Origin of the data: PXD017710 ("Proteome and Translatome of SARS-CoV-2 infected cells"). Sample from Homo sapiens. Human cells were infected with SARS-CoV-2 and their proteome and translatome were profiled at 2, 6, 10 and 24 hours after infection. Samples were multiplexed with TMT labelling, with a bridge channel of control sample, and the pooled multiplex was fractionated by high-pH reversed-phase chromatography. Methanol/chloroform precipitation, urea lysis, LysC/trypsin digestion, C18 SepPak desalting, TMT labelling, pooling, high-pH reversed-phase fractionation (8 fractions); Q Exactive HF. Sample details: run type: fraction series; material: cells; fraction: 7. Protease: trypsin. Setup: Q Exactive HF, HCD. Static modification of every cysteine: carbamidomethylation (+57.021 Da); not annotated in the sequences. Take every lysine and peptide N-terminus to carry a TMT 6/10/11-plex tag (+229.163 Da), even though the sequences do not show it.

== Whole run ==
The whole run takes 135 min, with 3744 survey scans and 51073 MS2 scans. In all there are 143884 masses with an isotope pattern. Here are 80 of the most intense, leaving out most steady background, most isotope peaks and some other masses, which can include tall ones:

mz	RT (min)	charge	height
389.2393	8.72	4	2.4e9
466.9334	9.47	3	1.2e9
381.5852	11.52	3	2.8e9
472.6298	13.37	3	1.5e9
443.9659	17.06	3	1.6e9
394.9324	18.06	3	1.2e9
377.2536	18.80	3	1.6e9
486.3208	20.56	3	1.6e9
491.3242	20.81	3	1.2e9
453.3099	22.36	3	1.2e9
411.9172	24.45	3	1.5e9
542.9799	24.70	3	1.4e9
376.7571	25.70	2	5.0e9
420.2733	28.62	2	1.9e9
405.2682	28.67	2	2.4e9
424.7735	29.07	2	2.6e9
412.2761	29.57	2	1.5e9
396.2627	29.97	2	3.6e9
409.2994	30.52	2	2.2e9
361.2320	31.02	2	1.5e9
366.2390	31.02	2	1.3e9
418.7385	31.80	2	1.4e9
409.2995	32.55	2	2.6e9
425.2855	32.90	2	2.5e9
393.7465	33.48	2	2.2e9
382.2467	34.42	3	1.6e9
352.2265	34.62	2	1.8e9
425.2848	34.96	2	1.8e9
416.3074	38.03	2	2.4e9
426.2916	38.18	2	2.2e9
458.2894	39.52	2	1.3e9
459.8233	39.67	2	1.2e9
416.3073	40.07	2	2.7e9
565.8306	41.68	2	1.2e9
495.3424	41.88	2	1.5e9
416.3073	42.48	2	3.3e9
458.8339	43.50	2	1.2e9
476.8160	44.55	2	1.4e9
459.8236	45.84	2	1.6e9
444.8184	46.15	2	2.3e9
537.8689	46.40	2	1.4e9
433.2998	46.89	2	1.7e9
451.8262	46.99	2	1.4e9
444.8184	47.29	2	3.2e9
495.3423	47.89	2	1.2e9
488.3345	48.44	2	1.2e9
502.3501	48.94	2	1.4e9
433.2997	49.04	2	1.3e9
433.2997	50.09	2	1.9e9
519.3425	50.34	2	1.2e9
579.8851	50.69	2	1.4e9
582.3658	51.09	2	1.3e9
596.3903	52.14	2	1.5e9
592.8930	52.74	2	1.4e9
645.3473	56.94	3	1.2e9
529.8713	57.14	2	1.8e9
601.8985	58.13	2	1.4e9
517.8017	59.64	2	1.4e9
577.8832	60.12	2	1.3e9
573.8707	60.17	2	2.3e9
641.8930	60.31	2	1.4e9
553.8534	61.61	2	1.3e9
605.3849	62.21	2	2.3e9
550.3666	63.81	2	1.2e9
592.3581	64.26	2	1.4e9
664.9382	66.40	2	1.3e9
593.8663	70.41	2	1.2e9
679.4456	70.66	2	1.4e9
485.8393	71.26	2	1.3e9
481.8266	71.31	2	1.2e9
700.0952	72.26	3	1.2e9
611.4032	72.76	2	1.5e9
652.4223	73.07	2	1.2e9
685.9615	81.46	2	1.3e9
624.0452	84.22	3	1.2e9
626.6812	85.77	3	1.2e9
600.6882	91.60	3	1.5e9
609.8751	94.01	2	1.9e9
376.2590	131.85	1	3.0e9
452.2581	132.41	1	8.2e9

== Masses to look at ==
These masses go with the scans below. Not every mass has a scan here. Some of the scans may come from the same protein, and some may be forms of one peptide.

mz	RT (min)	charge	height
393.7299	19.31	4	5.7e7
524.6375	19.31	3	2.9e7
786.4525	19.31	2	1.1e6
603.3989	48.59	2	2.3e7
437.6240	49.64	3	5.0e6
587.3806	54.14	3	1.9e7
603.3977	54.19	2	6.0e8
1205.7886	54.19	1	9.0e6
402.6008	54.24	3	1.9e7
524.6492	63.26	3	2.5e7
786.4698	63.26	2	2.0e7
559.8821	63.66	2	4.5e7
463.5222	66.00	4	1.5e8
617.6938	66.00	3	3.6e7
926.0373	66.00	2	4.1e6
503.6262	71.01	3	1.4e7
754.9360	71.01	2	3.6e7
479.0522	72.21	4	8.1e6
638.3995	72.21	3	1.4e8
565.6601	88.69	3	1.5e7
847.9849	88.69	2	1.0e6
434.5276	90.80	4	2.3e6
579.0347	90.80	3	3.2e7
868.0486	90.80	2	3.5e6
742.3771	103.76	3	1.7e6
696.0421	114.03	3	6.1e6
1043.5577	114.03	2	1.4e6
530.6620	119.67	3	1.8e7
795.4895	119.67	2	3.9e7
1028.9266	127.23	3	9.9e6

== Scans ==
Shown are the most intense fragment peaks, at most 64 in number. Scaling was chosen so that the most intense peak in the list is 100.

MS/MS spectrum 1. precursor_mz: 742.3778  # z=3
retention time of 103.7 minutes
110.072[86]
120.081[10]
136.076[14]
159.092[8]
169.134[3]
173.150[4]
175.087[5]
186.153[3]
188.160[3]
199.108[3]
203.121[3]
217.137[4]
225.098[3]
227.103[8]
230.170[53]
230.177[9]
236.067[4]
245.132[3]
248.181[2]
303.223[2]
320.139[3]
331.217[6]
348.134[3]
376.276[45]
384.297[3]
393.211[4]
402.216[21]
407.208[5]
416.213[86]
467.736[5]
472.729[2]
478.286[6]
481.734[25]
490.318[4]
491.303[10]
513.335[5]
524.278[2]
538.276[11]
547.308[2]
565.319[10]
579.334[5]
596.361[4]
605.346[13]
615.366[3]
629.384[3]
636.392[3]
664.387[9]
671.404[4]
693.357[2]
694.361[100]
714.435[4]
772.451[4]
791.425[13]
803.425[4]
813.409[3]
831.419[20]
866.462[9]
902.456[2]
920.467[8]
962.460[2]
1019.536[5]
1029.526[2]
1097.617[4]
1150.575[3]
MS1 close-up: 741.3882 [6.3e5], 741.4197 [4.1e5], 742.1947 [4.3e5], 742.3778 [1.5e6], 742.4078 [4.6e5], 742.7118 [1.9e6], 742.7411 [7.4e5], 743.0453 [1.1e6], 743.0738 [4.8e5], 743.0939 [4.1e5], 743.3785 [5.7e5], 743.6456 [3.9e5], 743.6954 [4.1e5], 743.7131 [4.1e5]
Candidate: TFTDHMLMVEWNDK
ID confidence: confident, 99%
From: Branched-chain-amino-acid aminotransferase, mitochondrial (BCAT2, O15382)
Peak identities: 376.276 [y1], 491.303 [y2], 605.346 [y3], 791.425 [y4], 920.467 [y5], 1019.536 [y6], 1150.575 [y7], 331.217 [b1], 478.286 [b2], 579.334 [b3], 694.361 [b4], 831.419 [b5], 416.213 [b5++], 962.460 [b6], 481.734 [b6++], 538.276 [b7++], 902.456 [y5-H2O], 813.409 [b5-H2O], 407.208 [b5-H2O++], 472.729 [b6-H2O++], 303.223 [a1], 803.425 [a5], 217.137 [int. ML-CO], 245.132 [int. ML], 110.072 [imm H], 120.081 [imm F], 159.092 [imm W], 230.170 [tag ion]

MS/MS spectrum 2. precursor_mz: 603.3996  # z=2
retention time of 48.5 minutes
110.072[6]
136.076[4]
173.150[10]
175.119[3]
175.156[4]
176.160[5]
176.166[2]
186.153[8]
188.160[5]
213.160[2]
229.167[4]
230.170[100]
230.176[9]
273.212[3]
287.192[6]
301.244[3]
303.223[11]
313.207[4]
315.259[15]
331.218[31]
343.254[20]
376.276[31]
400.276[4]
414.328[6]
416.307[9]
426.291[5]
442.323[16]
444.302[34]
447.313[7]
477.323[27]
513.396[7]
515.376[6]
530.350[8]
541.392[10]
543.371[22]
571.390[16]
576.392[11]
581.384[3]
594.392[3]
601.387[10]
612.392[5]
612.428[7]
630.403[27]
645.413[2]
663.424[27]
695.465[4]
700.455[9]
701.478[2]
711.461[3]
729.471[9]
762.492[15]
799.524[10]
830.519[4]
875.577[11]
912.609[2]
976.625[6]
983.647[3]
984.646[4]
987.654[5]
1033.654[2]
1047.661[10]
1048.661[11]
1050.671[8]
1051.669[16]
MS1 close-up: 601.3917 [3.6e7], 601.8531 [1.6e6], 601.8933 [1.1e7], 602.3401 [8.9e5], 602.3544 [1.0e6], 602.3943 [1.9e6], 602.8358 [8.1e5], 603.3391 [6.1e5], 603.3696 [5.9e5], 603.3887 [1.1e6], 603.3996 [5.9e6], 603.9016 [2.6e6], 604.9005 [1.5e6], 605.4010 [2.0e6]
Candidate: TLVSVTK
ID confidence: confident, 99%
From: Heat shock protein HSP 90-alpha (HSP90AA1, P07900) (or a close relative)
Peak identities: 376.276 [y1], 477.323 [y2], 576.392 [y3], 663.424 [y4], 762.492 [y5], 875.577 [y6], 331.218 [b1], 444.302 [b2], 543.371 [b3], 630.403 [b4], 729.471 [b5], 830.519 [b6], 645.413 [y4-H2O], 426.291 [b2-H2O], 612.392 [b4-H2O], 711.461 [b5-H2O], 303.223 [a1], 416.307 [a2], 515.376 [a3], 701.478 [a5], 594.392 [prec-H2O++], 213.160 [int. LV], 230.170 [tag ion]

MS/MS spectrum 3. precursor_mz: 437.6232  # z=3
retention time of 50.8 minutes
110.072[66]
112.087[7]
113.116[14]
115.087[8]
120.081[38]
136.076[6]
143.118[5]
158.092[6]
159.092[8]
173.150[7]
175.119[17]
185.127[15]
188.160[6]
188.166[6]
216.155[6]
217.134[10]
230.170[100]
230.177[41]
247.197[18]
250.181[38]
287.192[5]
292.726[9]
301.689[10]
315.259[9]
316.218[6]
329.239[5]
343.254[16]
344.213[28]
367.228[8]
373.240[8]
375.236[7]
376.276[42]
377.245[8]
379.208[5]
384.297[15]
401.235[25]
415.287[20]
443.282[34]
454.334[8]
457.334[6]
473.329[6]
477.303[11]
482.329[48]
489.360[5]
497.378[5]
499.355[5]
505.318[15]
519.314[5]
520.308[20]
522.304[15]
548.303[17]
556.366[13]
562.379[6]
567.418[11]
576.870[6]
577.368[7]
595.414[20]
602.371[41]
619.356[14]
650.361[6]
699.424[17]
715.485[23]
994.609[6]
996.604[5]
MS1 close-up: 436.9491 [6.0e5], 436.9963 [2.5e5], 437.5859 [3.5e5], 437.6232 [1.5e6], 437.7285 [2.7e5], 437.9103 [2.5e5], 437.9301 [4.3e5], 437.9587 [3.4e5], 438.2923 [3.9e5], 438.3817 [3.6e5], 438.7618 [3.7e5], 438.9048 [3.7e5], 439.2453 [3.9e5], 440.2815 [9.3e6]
Candidate: LRLPPEK
ID confidence: confident, 99%
From: 3-ketoacyl-CoA thiolase, peroxisomal (ACAA1, P09110)
Peak identities: 376.276 [y1], 505.318 [y2], 602.371 [y3], 301.689 [y3++], 699.424 [y4], 343.254 [b1], 499.355 [b2], 250.181 [b2++], 482.329 [b2-NH3], 595.414 [b3-NH3], 315.259 [a1], 112.087 [imm R-NH3], 230.170 [tag ion]
Probably co-isolated: NVIHPFLSR (3+), giving 175.119 [y1], 375.236 [y3], 443.282 [b2], 522.304 [y4], 556.366 [b3], 619.356 [y5]

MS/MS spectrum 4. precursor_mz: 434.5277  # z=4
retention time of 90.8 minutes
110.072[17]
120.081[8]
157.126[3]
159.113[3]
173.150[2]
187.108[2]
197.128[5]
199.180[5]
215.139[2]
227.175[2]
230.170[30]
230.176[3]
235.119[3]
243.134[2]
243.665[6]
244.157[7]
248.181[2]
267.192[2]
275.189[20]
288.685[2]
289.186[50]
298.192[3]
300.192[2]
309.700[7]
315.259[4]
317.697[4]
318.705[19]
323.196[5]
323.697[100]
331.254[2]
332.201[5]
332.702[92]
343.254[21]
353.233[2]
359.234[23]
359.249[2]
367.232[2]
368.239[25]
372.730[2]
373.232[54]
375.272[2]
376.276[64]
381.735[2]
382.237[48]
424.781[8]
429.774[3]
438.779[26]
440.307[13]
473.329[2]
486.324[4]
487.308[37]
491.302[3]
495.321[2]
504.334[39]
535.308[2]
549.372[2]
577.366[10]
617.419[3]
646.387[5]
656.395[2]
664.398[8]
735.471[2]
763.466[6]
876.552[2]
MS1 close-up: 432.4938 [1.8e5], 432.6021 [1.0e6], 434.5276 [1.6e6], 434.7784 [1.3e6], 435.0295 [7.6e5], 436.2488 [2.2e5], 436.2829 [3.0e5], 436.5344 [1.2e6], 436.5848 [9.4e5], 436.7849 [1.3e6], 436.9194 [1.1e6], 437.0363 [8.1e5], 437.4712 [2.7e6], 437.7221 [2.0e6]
Candidate: LPHSVLLEIQK
ID confidence: confident, 99%
From: Phosphoserine aminotransferase (PSAT1, Q9Y617)
Peak identities: 376.276 [y1], 504.334 [y2], 617.419 [y3], 343.254 [b1], 440.307 [b2], 577.366 [b3], 289.186 [b3++], 664.398 [b4], 332.702 [b4++], 763.466 [b5], 382.237 [b5++], 876.552 [b6], 438.779 [b6++], 495.321 [b7++], 359.249 [y1-NH3], 486.324 [y2-H2O], 487.308 [y2-NH3], 244.157 [y2-NH3++], 646.387 [b4-H2O], 323.697 [b4-H2O++], 373.232 [b5-H2O++], 429.774 [b6-H2O++], 315.259 [a1], 549.372 [a3], 735.471 [a5], 159.113 [int. SV-CO], 187.108 [int. SV], 199.180 [int. LL-CO], 215.139 [int. LE-CO], 227.175 [int. LL], 235.119 [int. PH], 243.134 [int. LE], 300.192 [int. SVL], 110.072 [imm H], 230.170 [tag ion]

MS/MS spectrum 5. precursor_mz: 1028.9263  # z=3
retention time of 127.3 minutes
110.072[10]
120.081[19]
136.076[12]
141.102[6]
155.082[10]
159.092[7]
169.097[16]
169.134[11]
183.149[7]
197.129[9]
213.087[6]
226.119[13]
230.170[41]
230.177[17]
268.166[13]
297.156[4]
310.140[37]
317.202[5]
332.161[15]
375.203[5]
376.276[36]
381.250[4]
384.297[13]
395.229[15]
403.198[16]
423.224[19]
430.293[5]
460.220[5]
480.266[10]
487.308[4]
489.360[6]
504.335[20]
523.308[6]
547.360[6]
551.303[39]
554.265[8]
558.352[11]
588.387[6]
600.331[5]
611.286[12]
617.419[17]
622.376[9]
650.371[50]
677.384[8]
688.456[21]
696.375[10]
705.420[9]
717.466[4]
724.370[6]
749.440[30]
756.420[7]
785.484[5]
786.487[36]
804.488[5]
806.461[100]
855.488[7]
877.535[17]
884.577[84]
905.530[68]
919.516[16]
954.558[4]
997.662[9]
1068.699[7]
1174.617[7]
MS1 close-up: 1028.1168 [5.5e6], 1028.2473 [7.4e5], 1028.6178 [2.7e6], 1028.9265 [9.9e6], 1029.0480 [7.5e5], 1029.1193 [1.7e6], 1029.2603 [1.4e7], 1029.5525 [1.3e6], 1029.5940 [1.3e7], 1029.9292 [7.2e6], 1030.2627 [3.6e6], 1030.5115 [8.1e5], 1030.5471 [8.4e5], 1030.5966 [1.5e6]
Candidate: SYAVVGVPPDIMGIGPAYAIPVALQK
ID confidence: confident, 99%
From: 3-ketoacyl-CoA thiolase, peroxisomal (ACAA1, P09110)
Peak identities: 376.276 [y1], 504.335 [y2], 617.419 [y3], 688.456 [y4], 884.577 [y6], 997.662 [y7], 1068.699 [y8], 785.484 [y13++], 317.202 [b1], 480.266 [b2], 551.303 [b3], 650.371 [b4], 749.440 [b5], 806.461 [b6], 905.530 [b7], 487.308 [y2-NH3], 523.308 [a3], 622.376 [a4], 877.535 [a7], 141.102 [int. PA-CO], 155.082 [int. GP], 169.097 [int. PA], 169.134 [int. VP-CO], 197.129 [int. VP], 213.087 [int. PD], 226.119 [int. GPA], 268.166 [int. IGP], 310.140 [int. PPD], 332.161 [int. PAY], 381.250 [int. AIPV], 403.198 [int. PAYA], 423.224 [int. PPDI], 554.265 [int. PPDIM], 611.286 [int. PPDIMG], 136.076 [imm Y], 230.170 [tag ion]

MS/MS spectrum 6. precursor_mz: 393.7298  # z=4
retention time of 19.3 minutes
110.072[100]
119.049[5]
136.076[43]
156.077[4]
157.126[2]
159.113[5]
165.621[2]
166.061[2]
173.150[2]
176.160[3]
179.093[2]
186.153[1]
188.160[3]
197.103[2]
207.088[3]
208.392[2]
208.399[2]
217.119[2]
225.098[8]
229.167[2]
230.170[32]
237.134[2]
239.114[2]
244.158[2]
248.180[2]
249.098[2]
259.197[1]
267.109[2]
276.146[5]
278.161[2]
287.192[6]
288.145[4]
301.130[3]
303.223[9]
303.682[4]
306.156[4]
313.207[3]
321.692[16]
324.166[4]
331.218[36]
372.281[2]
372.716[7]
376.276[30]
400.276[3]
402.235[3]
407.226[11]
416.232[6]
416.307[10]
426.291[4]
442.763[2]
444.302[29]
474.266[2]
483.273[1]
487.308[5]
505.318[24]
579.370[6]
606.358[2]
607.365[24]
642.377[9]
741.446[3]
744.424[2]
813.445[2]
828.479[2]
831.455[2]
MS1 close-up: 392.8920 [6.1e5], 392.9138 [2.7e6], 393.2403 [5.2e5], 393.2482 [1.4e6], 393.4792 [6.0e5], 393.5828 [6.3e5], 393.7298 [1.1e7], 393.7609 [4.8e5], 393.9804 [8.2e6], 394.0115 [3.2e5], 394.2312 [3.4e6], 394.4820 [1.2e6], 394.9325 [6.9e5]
Candidate: TLYHSVHEK
ID confidence: confident, 99%
From: Persulfide dioxygenase ETHE1, mitochondrial (ETHE1, O95571)
Peak identities: 376.276 [y1], 505.318 [y2], 642.377 [y3], 321.692 [y3++], 741.446 [y4], 828.479 [y5], 483.273 [y6++], 331.218 [b1], 444.302 [b2], 607.365 [b3], 744.424 [b4], 372.716 [b4++], 831.455 [b5], 416.232 [b5++], 487.308 [y2-H2O], 244.158 [y2-H2O++], 474.266 [y6-H2O++], 426.291 [b2-H2O], 813.445 [b5-H2O], 407.226 [b5-H2O++], 303.223 [a1], 416.307 [a2], 579.370 [a3], 197.103 [int. HS-CO], 207.088 [int. HS-H2O], 225.098 [int. HS], 237.134 [int. VH], 239.114 [int. HE-CO], 249.098 [int. HE-H2O], 267.109 [int. HE], 301.130 [int. YH], 306.156 [int. HSV-H2O], 324.166 [int. HSV], 110.072 [imm H], 136.076 [imm Y], 230.170 [tag ion]

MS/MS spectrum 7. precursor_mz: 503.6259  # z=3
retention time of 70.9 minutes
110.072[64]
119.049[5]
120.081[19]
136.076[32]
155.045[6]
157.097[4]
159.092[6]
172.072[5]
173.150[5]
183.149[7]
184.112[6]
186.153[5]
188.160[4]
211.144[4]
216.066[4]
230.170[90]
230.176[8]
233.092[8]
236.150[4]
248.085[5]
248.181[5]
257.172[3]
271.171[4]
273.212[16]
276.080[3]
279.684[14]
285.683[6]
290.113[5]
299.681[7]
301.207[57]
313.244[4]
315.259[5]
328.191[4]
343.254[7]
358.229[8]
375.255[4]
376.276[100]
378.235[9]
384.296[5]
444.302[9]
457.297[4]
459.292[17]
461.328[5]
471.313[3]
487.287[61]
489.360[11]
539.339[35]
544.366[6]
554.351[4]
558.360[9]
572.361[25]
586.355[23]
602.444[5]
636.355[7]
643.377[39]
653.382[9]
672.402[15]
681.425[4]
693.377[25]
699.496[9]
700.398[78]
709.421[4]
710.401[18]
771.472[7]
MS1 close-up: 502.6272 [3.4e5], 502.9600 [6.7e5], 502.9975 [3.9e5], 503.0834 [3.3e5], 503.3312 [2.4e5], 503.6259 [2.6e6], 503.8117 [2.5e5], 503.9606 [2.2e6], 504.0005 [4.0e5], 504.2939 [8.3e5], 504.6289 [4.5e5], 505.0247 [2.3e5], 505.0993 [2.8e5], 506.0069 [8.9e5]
Candidate: AWVGGVGNYK
ID confidence: confident, 99%
From: Branched-chain-amino-acid aminotransferase, mitochondrial (BCAT2, O15382)
Peak identities: 376.276 [y1], 539.339 [y2], 653.382 [y3], 710.401 [y4], 301.207 [b1], 487.287 [b2], 586.355 [b3], 643.377 [b4], 700.398 [b5], 636.355 [y3-NH3], 693.377 [y4-NH3], 273.212 [a1], 459.292 [a2], 558.360 [a3], 672.402 [a5], 157.097 [int. VG], 172.072 [int. GN], 136.076 [imm Y], 159.092 [imm W], 230.170 [tag ion]

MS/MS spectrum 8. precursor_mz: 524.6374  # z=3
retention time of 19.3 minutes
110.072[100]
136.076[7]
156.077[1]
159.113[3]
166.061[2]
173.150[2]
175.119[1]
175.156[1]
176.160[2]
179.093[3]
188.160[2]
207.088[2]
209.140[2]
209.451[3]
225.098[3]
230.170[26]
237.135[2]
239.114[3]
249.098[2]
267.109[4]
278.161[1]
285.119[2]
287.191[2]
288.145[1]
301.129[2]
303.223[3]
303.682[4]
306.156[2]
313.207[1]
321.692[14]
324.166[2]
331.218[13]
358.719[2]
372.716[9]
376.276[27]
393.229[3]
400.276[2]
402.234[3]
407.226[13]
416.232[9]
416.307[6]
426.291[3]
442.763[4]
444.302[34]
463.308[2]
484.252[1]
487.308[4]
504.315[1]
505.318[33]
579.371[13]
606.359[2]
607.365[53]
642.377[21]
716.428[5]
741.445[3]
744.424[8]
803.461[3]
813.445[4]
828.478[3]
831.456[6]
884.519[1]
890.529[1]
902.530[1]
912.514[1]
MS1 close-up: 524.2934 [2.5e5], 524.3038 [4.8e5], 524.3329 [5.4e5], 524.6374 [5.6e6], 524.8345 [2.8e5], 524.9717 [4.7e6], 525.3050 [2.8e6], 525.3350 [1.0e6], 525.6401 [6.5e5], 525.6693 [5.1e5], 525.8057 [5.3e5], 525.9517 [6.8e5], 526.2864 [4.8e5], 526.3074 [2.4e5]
The same neutral mass as scan 6, at another charge and at about the same time. Recurring here: scan 6's b5, b5++, y1, y2, y3, y3++, y4 and y5.
Candidate: TLYHSVHEK
ID confidence: confident, 99%
From: Persulfide dioxygenase ETHE1, mitochondrial (ETHE1, O95571)
Peak identities: 376.276 [y1], 505.318 [y2], 642.377 [y3], 321.692 [y3++], 741.445 [y4], 828.478 [y5], 331.218 [b1], 444.302 [b2], 607.365 [b3], 744.424 [b4], 372.716 [b4++], 831.456 [b5], 416.232 [b5++], 487.308 [y2-H2O], 426.291 [b2-H2O], 813.445 [b5-H2O], 407.226 [b5-H2O++], 912.514 [b6-H2O], 303.223 [a1], 416.307 [a2], 579.371 [a3], 716.428 [a4], 803.461 [a5], 207.088 [int. HS-H2O], 209.140 [int. VH-CO], 225.098 [int. HS], 237.135 [int. VH], 239.114 [int. HE-CO], 249.098 [int. HE-H2O], 267.109 [int. HE], 301.129 [int. YH], 306.156 [int. HSV-H2O], 324.166 [int. HSV], 110.072 [imm H], 136.076 [imm Y], 230.170 [tag ion]

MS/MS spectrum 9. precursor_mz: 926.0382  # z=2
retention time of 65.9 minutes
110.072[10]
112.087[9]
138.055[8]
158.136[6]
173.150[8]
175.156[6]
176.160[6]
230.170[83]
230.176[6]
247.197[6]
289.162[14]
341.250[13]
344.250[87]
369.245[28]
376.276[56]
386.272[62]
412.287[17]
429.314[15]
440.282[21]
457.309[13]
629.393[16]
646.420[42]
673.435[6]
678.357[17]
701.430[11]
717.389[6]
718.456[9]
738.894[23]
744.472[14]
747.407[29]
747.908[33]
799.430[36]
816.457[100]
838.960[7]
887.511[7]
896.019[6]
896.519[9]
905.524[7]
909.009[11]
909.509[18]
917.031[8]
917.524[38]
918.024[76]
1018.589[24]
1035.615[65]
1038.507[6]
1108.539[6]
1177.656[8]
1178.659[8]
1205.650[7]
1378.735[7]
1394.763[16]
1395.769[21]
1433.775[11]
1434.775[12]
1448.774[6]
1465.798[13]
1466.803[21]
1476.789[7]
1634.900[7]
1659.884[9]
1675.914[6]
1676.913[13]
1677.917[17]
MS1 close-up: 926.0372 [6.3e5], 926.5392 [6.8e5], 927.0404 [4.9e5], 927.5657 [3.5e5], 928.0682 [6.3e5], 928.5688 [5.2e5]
Candidate: RAPFDLFENRK
ID confidence: confident, 99%
From: Heat shock protein HSP 90-alpha (HSP90AA1, P07900)
Peak identities: 376.276 [y1], 646.420 [y3], 1035.615 [y6], 1394.763 [y9], 1465.798 [y10], 386.272 [b1], 457.309 [b2], 701.430 [b4], 816.457 [b5], 1205.650 [b8], 629.393 [y3-NH3], 1018.589 [y6-NH3], 1448.774 [y10-NH3], 440.282 [b2-NH3], 799.430 [b5-NH3], 429.314 [a2], 673.435 [a4], 1177.656 [a8], 917.031 [prec-H2O++], 917.524 [prec-NH3++], 112.087 [imm R-NH3], 230.170 [tag ion], 918.024 [prec-NH3++ isotope], 1178.659 [a8 isotope], 1395.769 [y9 isotope], 1466.803 [y10 isotope]

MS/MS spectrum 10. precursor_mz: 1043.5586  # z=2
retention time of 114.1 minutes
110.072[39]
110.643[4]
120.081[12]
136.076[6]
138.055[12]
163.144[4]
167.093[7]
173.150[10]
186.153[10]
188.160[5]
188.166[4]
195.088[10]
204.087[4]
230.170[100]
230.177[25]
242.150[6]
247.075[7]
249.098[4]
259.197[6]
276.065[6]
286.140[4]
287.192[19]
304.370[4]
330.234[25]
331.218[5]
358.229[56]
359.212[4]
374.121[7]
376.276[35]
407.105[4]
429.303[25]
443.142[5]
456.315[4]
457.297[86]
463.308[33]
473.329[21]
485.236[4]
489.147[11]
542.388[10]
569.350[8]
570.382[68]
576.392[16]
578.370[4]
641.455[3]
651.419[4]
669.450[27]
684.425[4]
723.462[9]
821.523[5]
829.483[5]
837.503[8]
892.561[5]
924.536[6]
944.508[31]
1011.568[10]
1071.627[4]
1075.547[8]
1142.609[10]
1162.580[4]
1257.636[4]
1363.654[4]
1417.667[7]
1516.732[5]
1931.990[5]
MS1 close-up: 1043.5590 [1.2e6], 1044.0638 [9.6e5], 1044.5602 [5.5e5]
Candidate: GAVLVCDMSSNFLSK
ID confidence: confident, 99%
From: Phosphoserine aminotransferase (PSAT1, Q9Y617)
Peak identities: 376.276 [y1], 463.308 [y2], 576.392 [y3], 723.462 [y4], 837.503 [y5], 924.536 [y6], 1011.568 [y7], 1142.609 [y8], 1257.636 [y9], 1417.667 [y10], 1516.732 [y11], 287.192 [b1], 358.229 [b2], 457.297 [b3], 570.382 [b4], 669.450 [b5], 829.483 [b6], 944.508 [b7], 1075.547 [b8], 1162.580 [b9], 1363.654 [b11], 259.197 [a1], 330.234 [a2], 429.303 [a3], 542.388 [a4], 641.455 [a5], 247.075 [int. DM], 276.065 [int. CD], 407.105 [int. CDM], 120.081 [imm F], 230.170 [tag ion]

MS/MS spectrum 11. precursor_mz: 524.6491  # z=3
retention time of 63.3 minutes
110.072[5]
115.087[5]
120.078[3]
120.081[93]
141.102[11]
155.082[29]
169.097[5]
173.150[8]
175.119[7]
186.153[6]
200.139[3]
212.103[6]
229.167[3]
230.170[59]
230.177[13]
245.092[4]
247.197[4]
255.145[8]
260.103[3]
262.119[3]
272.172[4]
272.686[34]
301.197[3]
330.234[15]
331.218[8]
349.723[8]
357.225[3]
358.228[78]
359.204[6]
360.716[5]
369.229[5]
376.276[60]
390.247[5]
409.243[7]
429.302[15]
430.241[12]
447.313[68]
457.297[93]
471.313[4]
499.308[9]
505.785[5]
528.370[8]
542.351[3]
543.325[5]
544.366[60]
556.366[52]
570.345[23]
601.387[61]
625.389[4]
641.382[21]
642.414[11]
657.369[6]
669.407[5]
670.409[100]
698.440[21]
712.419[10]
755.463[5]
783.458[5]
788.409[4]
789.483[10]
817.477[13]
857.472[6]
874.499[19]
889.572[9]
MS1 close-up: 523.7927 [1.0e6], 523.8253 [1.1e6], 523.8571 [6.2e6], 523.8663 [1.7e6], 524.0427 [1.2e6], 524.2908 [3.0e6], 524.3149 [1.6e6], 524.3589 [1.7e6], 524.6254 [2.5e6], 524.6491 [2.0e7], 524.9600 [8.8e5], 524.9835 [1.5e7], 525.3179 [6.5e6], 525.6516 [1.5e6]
Candidate: QVVNFGPGPAK
ID confidence: confident, 99%
From: Phosphoserine aminotransferase (PSAT1, Q9Y617)
Peak identities: 376.276 [y1], 447.313 [y2], 544.366 [y3], 272.686 [y3++], 601.387 [y4], 301.197 [y4++], 698.440 [y5], 349.723 [y5++], 755.463 [y6], 358.228 [b1], 457.297 [b2], 556.366 [b3], 670.409 [b4], 817.477 [b5], 874.499 [b6], 857.472 [b6-NH3], 330.234 [a1], 429.302 [a2], 528.370 [a3], 642.414 [a4], 789.483 [a5], 141.102 [int. PA-CO], 155.082 [int. GP], 169.097 [int. PA], 212.103 [int. GPG], 262.119 [int. NF], 120.081 [imm F], 230.170 [tag ion]

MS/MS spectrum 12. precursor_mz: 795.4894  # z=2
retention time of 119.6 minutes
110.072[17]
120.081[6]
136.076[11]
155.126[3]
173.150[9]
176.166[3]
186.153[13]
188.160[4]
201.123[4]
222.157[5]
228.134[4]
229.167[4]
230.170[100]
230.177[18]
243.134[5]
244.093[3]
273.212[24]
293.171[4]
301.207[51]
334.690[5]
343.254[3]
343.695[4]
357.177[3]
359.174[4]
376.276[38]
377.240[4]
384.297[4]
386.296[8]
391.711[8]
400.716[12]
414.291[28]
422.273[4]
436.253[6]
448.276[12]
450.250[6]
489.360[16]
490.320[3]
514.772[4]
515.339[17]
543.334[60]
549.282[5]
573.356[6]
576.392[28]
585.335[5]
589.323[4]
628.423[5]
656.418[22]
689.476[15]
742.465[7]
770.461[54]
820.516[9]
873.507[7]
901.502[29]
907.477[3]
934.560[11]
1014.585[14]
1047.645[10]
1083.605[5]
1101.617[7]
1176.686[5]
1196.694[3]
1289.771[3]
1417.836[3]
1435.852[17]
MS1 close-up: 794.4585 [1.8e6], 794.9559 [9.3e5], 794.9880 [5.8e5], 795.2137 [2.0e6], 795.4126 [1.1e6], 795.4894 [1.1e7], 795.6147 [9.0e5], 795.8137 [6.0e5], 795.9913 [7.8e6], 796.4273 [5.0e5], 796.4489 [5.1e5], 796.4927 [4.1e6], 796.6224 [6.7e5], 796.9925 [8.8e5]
Candidate: ALELNMLSLK
ID confidence: confident, 99%
From: Phosphoserine aminotransferase (PSAT1, Q9Y617)
Peak identities: 376.276 [y1], 489.360 [y2], 576.392 [y3], 689.476 [y4], 820.516 [y5], 934.560 [y6], 1047.645 [y7], 1176.686 [y8], 1289.771 [y9], 301.207 [b1], 414.291 [b2], 543.334 [b3], 656.418 [b4], 770.461 [b5], 901.502 [b6], 1014.585 [b7], 1101.617 [b8], 1083.605 [b8-H2O], 1196.694 [b9-H2O], 273.212 [a1], 386.296 [a2], 515.339 [a3], 628.423 [a4], 742.465 [a5], 873.507 [a6], 201.123 [int. LS], 228.134 [int. LN], 243.134 [int. LE], 357.177 [int. ELN], 359.174 [int. LNM], 230.170 [tag ion]

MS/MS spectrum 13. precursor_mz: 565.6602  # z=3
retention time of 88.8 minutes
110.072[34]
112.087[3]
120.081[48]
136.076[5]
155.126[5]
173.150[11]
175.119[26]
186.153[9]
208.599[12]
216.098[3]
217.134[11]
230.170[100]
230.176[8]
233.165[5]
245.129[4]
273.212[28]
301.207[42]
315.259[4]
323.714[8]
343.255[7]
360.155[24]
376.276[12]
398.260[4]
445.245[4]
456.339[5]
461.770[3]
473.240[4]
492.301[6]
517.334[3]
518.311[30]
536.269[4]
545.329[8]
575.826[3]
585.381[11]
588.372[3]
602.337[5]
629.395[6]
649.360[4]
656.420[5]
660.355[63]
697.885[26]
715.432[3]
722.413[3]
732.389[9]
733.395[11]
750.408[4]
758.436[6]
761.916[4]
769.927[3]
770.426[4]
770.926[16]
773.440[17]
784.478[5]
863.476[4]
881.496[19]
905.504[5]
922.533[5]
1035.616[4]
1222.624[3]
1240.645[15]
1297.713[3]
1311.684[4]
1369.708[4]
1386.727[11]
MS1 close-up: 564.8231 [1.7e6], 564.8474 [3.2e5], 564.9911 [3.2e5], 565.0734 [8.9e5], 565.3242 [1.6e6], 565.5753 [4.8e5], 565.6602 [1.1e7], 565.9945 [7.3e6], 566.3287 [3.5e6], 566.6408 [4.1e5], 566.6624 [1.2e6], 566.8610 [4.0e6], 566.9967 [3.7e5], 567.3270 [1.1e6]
Against scan 9, the neutral mass is about 156.10 Da lighter. Shared peaks include scan 9's y1 and y6. Moved by the same mass: scan 9's b2 to 301.207 (b1 here), b4 to 545.329 (b3 here), b5 to 660.355 (b4 here).
Candidate: APFDLFENRK
ID confidence: confident, 99%
From: Heat shock protein HSP 90-alpha (HSP90AA1, P07900)
Peak identities: 376.276 [y1], 323.714 [y3++], 922.533 [y5], 461.770 [y5++], 1035.616 [y6], 518.311 [y6++], 575.826 [y7++], 1297.713 [y8], 649.360 [y8++], 697.885 [y9++], 301.207 [b1], 398.260 [b2], 545.329 [b3], 660.355 [b4], 773.440 [b5], 629.395 [y3-NH3], 758.436 [y4-NH3], 905.504 [y5-NH3], 273.212 [a1], 517.334 [a3], 217.134 [int. PF-CO], 245.129 [int. PF], 360.155 [int. PFD], 473.240 [int. PFDL], 112.087 [imm R-NH3], 120.081 [imm F], 230.170 [tag ion]
Probably co-isolated: LLEAQIATGGIIDPVHSHR (4+), giving 175.119 [y1], 456.339 [b2], 536.269 [y4], 585.381 [b3], 656.420 [b4], 732.389 [y6], 784.478 [b5]

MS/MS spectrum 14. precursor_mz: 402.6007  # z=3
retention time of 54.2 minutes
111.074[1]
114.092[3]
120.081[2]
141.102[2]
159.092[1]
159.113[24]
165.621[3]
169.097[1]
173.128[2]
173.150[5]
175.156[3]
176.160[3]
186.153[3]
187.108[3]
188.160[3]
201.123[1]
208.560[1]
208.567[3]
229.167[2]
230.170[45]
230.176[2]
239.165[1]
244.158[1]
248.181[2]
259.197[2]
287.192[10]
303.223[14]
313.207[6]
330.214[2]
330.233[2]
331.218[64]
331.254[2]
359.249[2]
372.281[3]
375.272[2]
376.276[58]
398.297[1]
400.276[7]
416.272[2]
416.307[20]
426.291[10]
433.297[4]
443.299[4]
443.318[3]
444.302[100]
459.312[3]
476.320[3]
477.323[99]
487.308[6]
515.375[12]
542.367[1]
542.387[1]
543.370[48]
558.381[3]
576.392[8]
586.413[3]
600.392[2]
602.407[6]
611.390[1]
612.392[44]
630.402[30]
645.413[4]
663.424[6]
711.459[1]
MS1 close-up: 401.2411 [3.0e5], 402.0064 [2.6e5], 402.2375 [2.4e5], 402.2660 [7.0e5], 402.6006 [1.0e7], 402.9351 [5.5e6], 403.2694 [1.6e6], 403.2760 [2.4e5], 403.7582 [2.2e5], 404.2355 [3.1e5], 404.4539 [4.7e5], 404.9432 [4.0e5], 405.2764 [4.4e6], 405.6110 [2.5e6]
The same neutral mass as scan 2, at another charge, but 6 min later. The peaks in common include that scan's b1, b2, b3, b4, y1, y2, y3 and y4.
Candidate: TLVSVTK
ID confidence: confident, 99%
From: Heat shock protein HSP 90-alpha (HSP90AA1, P07900) (or a close relative)
Peak identities: 376.276 [y1], 477.323 [y2], 239.165 [y2++], 576.392 [y3], 663.424 [y4], 331.218 [b1], 444.302 [b2], 543.370 [b3], 630.402 [b4], 359.249 [y1-NH3], 459.312 [y2-H2O], 558.381 [y3-H2O], 645.413 [y4-H2O], 426.291 [b2-H2O], 612.392 [b4-H2O], 711.459 [b5-H2O], 303.223 [a1], 416.307 [a2], 515.375 [a3], 602.407 [a4], 159.113 [int. VS-CO], 169.097 [int. VS-H2O], 173.128 [int. VT-CO], 187.108 [int. VS], 201.123 [int. VT], 230.170 [tag ion]

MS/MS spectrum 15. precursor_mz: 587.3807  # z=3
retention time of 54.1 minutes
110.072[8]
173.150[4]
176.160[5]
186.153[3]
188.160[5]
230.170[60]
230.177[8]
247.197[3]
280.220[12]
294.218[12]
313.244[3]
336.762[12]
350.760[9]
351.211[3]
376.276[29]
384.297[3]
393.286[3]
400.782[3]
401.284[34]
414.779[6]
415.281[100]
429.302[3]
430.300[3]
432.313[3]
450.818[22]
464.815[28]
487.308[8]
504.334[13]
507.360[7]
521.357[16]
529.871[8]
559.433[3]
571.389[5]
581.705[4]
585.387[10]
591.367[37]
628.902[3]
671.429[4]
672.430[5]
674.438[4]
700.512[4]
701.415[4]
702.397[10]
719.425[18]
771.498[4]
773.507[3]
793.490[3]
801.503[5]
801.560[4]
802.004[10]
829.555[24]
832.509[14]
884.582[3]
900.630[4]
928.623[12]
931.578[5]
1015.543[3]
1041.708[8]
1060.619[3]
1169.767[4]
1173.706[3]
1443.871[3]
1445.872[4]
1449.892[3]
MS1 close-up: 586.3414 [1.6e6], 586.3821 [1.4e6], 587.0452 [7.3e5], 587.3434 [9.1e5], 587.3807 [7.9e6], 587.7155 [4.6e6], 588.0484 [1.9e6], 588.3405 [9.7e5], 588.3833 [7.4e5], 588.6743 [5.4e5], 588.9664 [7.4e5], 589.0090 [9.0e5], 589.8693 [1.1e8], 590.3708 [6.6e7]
Candidate: KLEVLQSQK
ID confidence: confident, 99%
From: Tyrosine-protein phosphatase non-receptor type 6 (PTPN6, P29350)
Peak identities: 376.276 [y1], 504.334 [y2], 591.367 [y3], 719.425 [y4], 832.509 [y5], 931.578 [y6], 1060.619 [y7], 1173.706 [y8], 294.218 [b1++], 700.512 [b2], 350.760 [b2++], 829.555 [b3], 415.281 [b3++], 928.623 [b4], 464.815 [b4++], 1041.708 [b5], 521.357 [b5++], 1169.767 [b6], 585.387 [b6++], 628.902 [b7++], 487.308 [y2-NH3], 701.415 [y4-H2O], 702.397 [y4-NH3], 351.211 [y4-H2O++], 559.433 [a1], 801.560 [a3], 900.630 [a4], 581.705 [prec-NH3+++], 230.170 [tag ion]

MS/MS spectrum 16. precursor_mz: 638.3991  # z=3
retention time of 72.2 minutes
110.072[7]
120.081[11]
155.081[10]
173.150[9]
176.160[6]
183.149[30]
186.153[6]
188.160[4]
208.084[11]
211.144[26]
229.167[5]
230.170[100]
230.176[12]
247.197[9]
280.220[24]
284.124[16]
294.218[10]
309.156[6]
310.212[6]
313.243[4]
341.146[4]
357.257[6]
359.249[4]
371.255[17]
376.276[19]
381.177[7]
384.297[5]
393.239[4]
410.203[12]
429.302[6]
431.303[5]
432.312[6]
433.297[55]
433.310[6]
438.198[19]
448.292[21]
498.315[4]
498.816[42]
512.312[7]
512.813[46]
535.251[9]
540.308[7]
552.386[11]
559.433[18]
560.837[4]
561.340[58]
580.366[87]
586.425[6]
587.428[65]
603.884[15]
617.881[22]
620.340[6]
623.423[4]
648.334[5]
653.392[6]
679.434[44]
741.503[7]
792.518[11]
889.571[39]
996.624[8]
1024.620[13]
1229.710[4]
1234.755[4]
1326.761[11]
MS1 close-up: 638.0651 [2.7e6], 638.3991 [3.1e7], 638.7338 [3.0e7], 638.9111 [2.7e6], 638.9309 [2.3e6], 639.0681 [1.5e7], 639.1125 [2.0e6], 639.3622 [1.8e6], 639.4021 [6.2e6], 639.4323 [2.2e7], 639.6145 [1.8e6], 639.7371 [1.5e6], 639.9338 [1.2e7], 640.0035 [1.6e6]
Candidate: KPGPGEPLVFGK
ID confidence: confident, 99%
From: Branched-chain-amino-acid aminotransferase, mitochondrial (BCAT2, O15382)
Peak identities: 376.276 [y1], 433.297 [y2], 580.366 [y3], 679.434 [y4], 792.518 [y5], 889.571 [y6], 1229.710 [y10], 1326.761 [y11], 587.428 [b1], 294.218 [b1++], 741.503 [b3], 371.255 [b3++], 448.292 [b5++], 1024.620 [b6], 512.813 [b6++], 561.340 [b7++], 1234.755 [b8], 617.881 [b8++], 359.249 [y1-NH3], 559.433 [a1], 996.624 [a6], 155.081 [int. PG], 183.149 [int. PL-CO], 211.144 [int. PL], 284.124 [int. PGE], 309.156 [int. PGPG], 310.212 [int. PLV], 341.146 [int. GPGE], 381.177 [int. PGEP], 438.198 [int. PGPGE], 535.251 [int. PGPGEP], 120.081 [imm F], 230.170 [tag ion]

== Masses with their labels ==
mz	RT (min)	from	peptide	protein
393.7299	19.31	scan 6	TLYHSVHEK	ETHE1
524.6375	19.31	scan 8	TLYHSVHEK	ETHE1
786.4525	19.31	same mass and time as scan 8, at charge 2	TLYHSVHEK	ETHE1
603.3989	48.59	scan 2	TLVSVTK	HSP90AA1 (or a close relative)
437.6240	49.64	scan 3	LRLPPEK	ACAA1
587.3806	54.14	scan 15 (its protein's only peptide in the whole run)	KLEVLQSQK	PTPN6 (rests on one peptide)
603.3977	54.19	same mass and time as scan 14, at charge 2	TLVSVTK	HSP90AA1 (or a close relative)
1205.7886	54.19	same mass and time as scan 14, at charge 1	TLVSVTK	HSP90AA1 (or a close relative)
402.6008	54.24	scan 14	TLVSVTK	HSP90AA1 (or a close relative)
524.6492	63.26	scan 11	QVVNFGPGPAK	PSAT1
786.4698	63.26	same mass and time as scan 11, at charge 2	QVVNFGPGPAK	PSAT1
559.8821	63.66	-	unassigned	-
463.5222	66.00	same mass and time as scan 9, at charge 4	RAPFDLFENRK	HSP90AA1
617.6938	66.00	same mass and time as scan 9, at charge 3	RAPFDLFENRK	HSP90AA1
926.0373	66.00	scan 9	RAPFDLFENRK	HSP90AA1
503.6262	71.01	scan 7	AWVGGVGNYK	BCAT2
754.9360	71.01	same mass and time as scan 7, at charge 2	AWVGGVGNYK	BCAT2
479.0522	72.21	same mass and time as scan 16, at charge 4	KPGPGEPLVFGK	BCAT2
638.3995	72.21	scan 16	KPGPGEPLVFGK	BCAT2
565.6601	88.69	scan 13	APFDLFENRK	HSP90AA1
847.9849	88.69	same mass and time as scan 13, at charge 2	APFDLFENRK	HSP90AA1
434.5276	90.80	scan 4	LPHSVLLEIQK	PSAT1
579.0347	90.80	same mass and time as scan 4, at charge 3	LPHSVLLEIQK	PSAT1
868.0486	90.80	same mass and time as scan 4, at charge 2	LPHSVLLEIQK	PSAT1
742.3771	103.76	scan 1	TFTDHMLMVEWNDK	BCAT2
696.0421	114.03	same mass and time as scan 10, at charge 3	GAVLVCDMSSNFLSK	PSAT1
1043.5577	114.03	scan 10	GAVLVCDMSSNFLSK	PSAT1
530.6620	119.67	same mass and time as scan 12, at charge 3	ALELNMLSLK	PSAT1
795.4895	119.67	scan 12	ALELNMLSLK	PSAT1
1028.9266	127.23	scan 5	SYAVVGVPPDIMGIGPAYAIPVALQK	ACAA1

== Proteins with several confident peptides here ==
- Scans 1, 7 and 16: 3 peptides of Branched-chain-amino-acid aminotransferase, mitochondrial (BCAT2, O15382). These scans cover residues 48-73 and 220-229 of its 392 residues.
- Scans 2, 9, 13 and 14: 3 peptides of Heat shock protein HSP 90-alpha (HSP90AA1, P07900). These scans cover residues 346-356 and 540-546 of its 732 residues. 1 of the peptides could also come from a close relative.
- Scans 3 and 5: 2 peptides of 3-ketoacyl-CoA thiolase, peroxisomal (ACAA1, P09110). These scans cover residues 306-331 and 359-365 of its 424 residues.
- Scans 4, 10, 11 and 12: 4 peptides of Phosphoserine aminotransferase (PSAT1, Q9Y617). These scans cover residues 6-27, 170-184 and 324-333 of its 370 residues.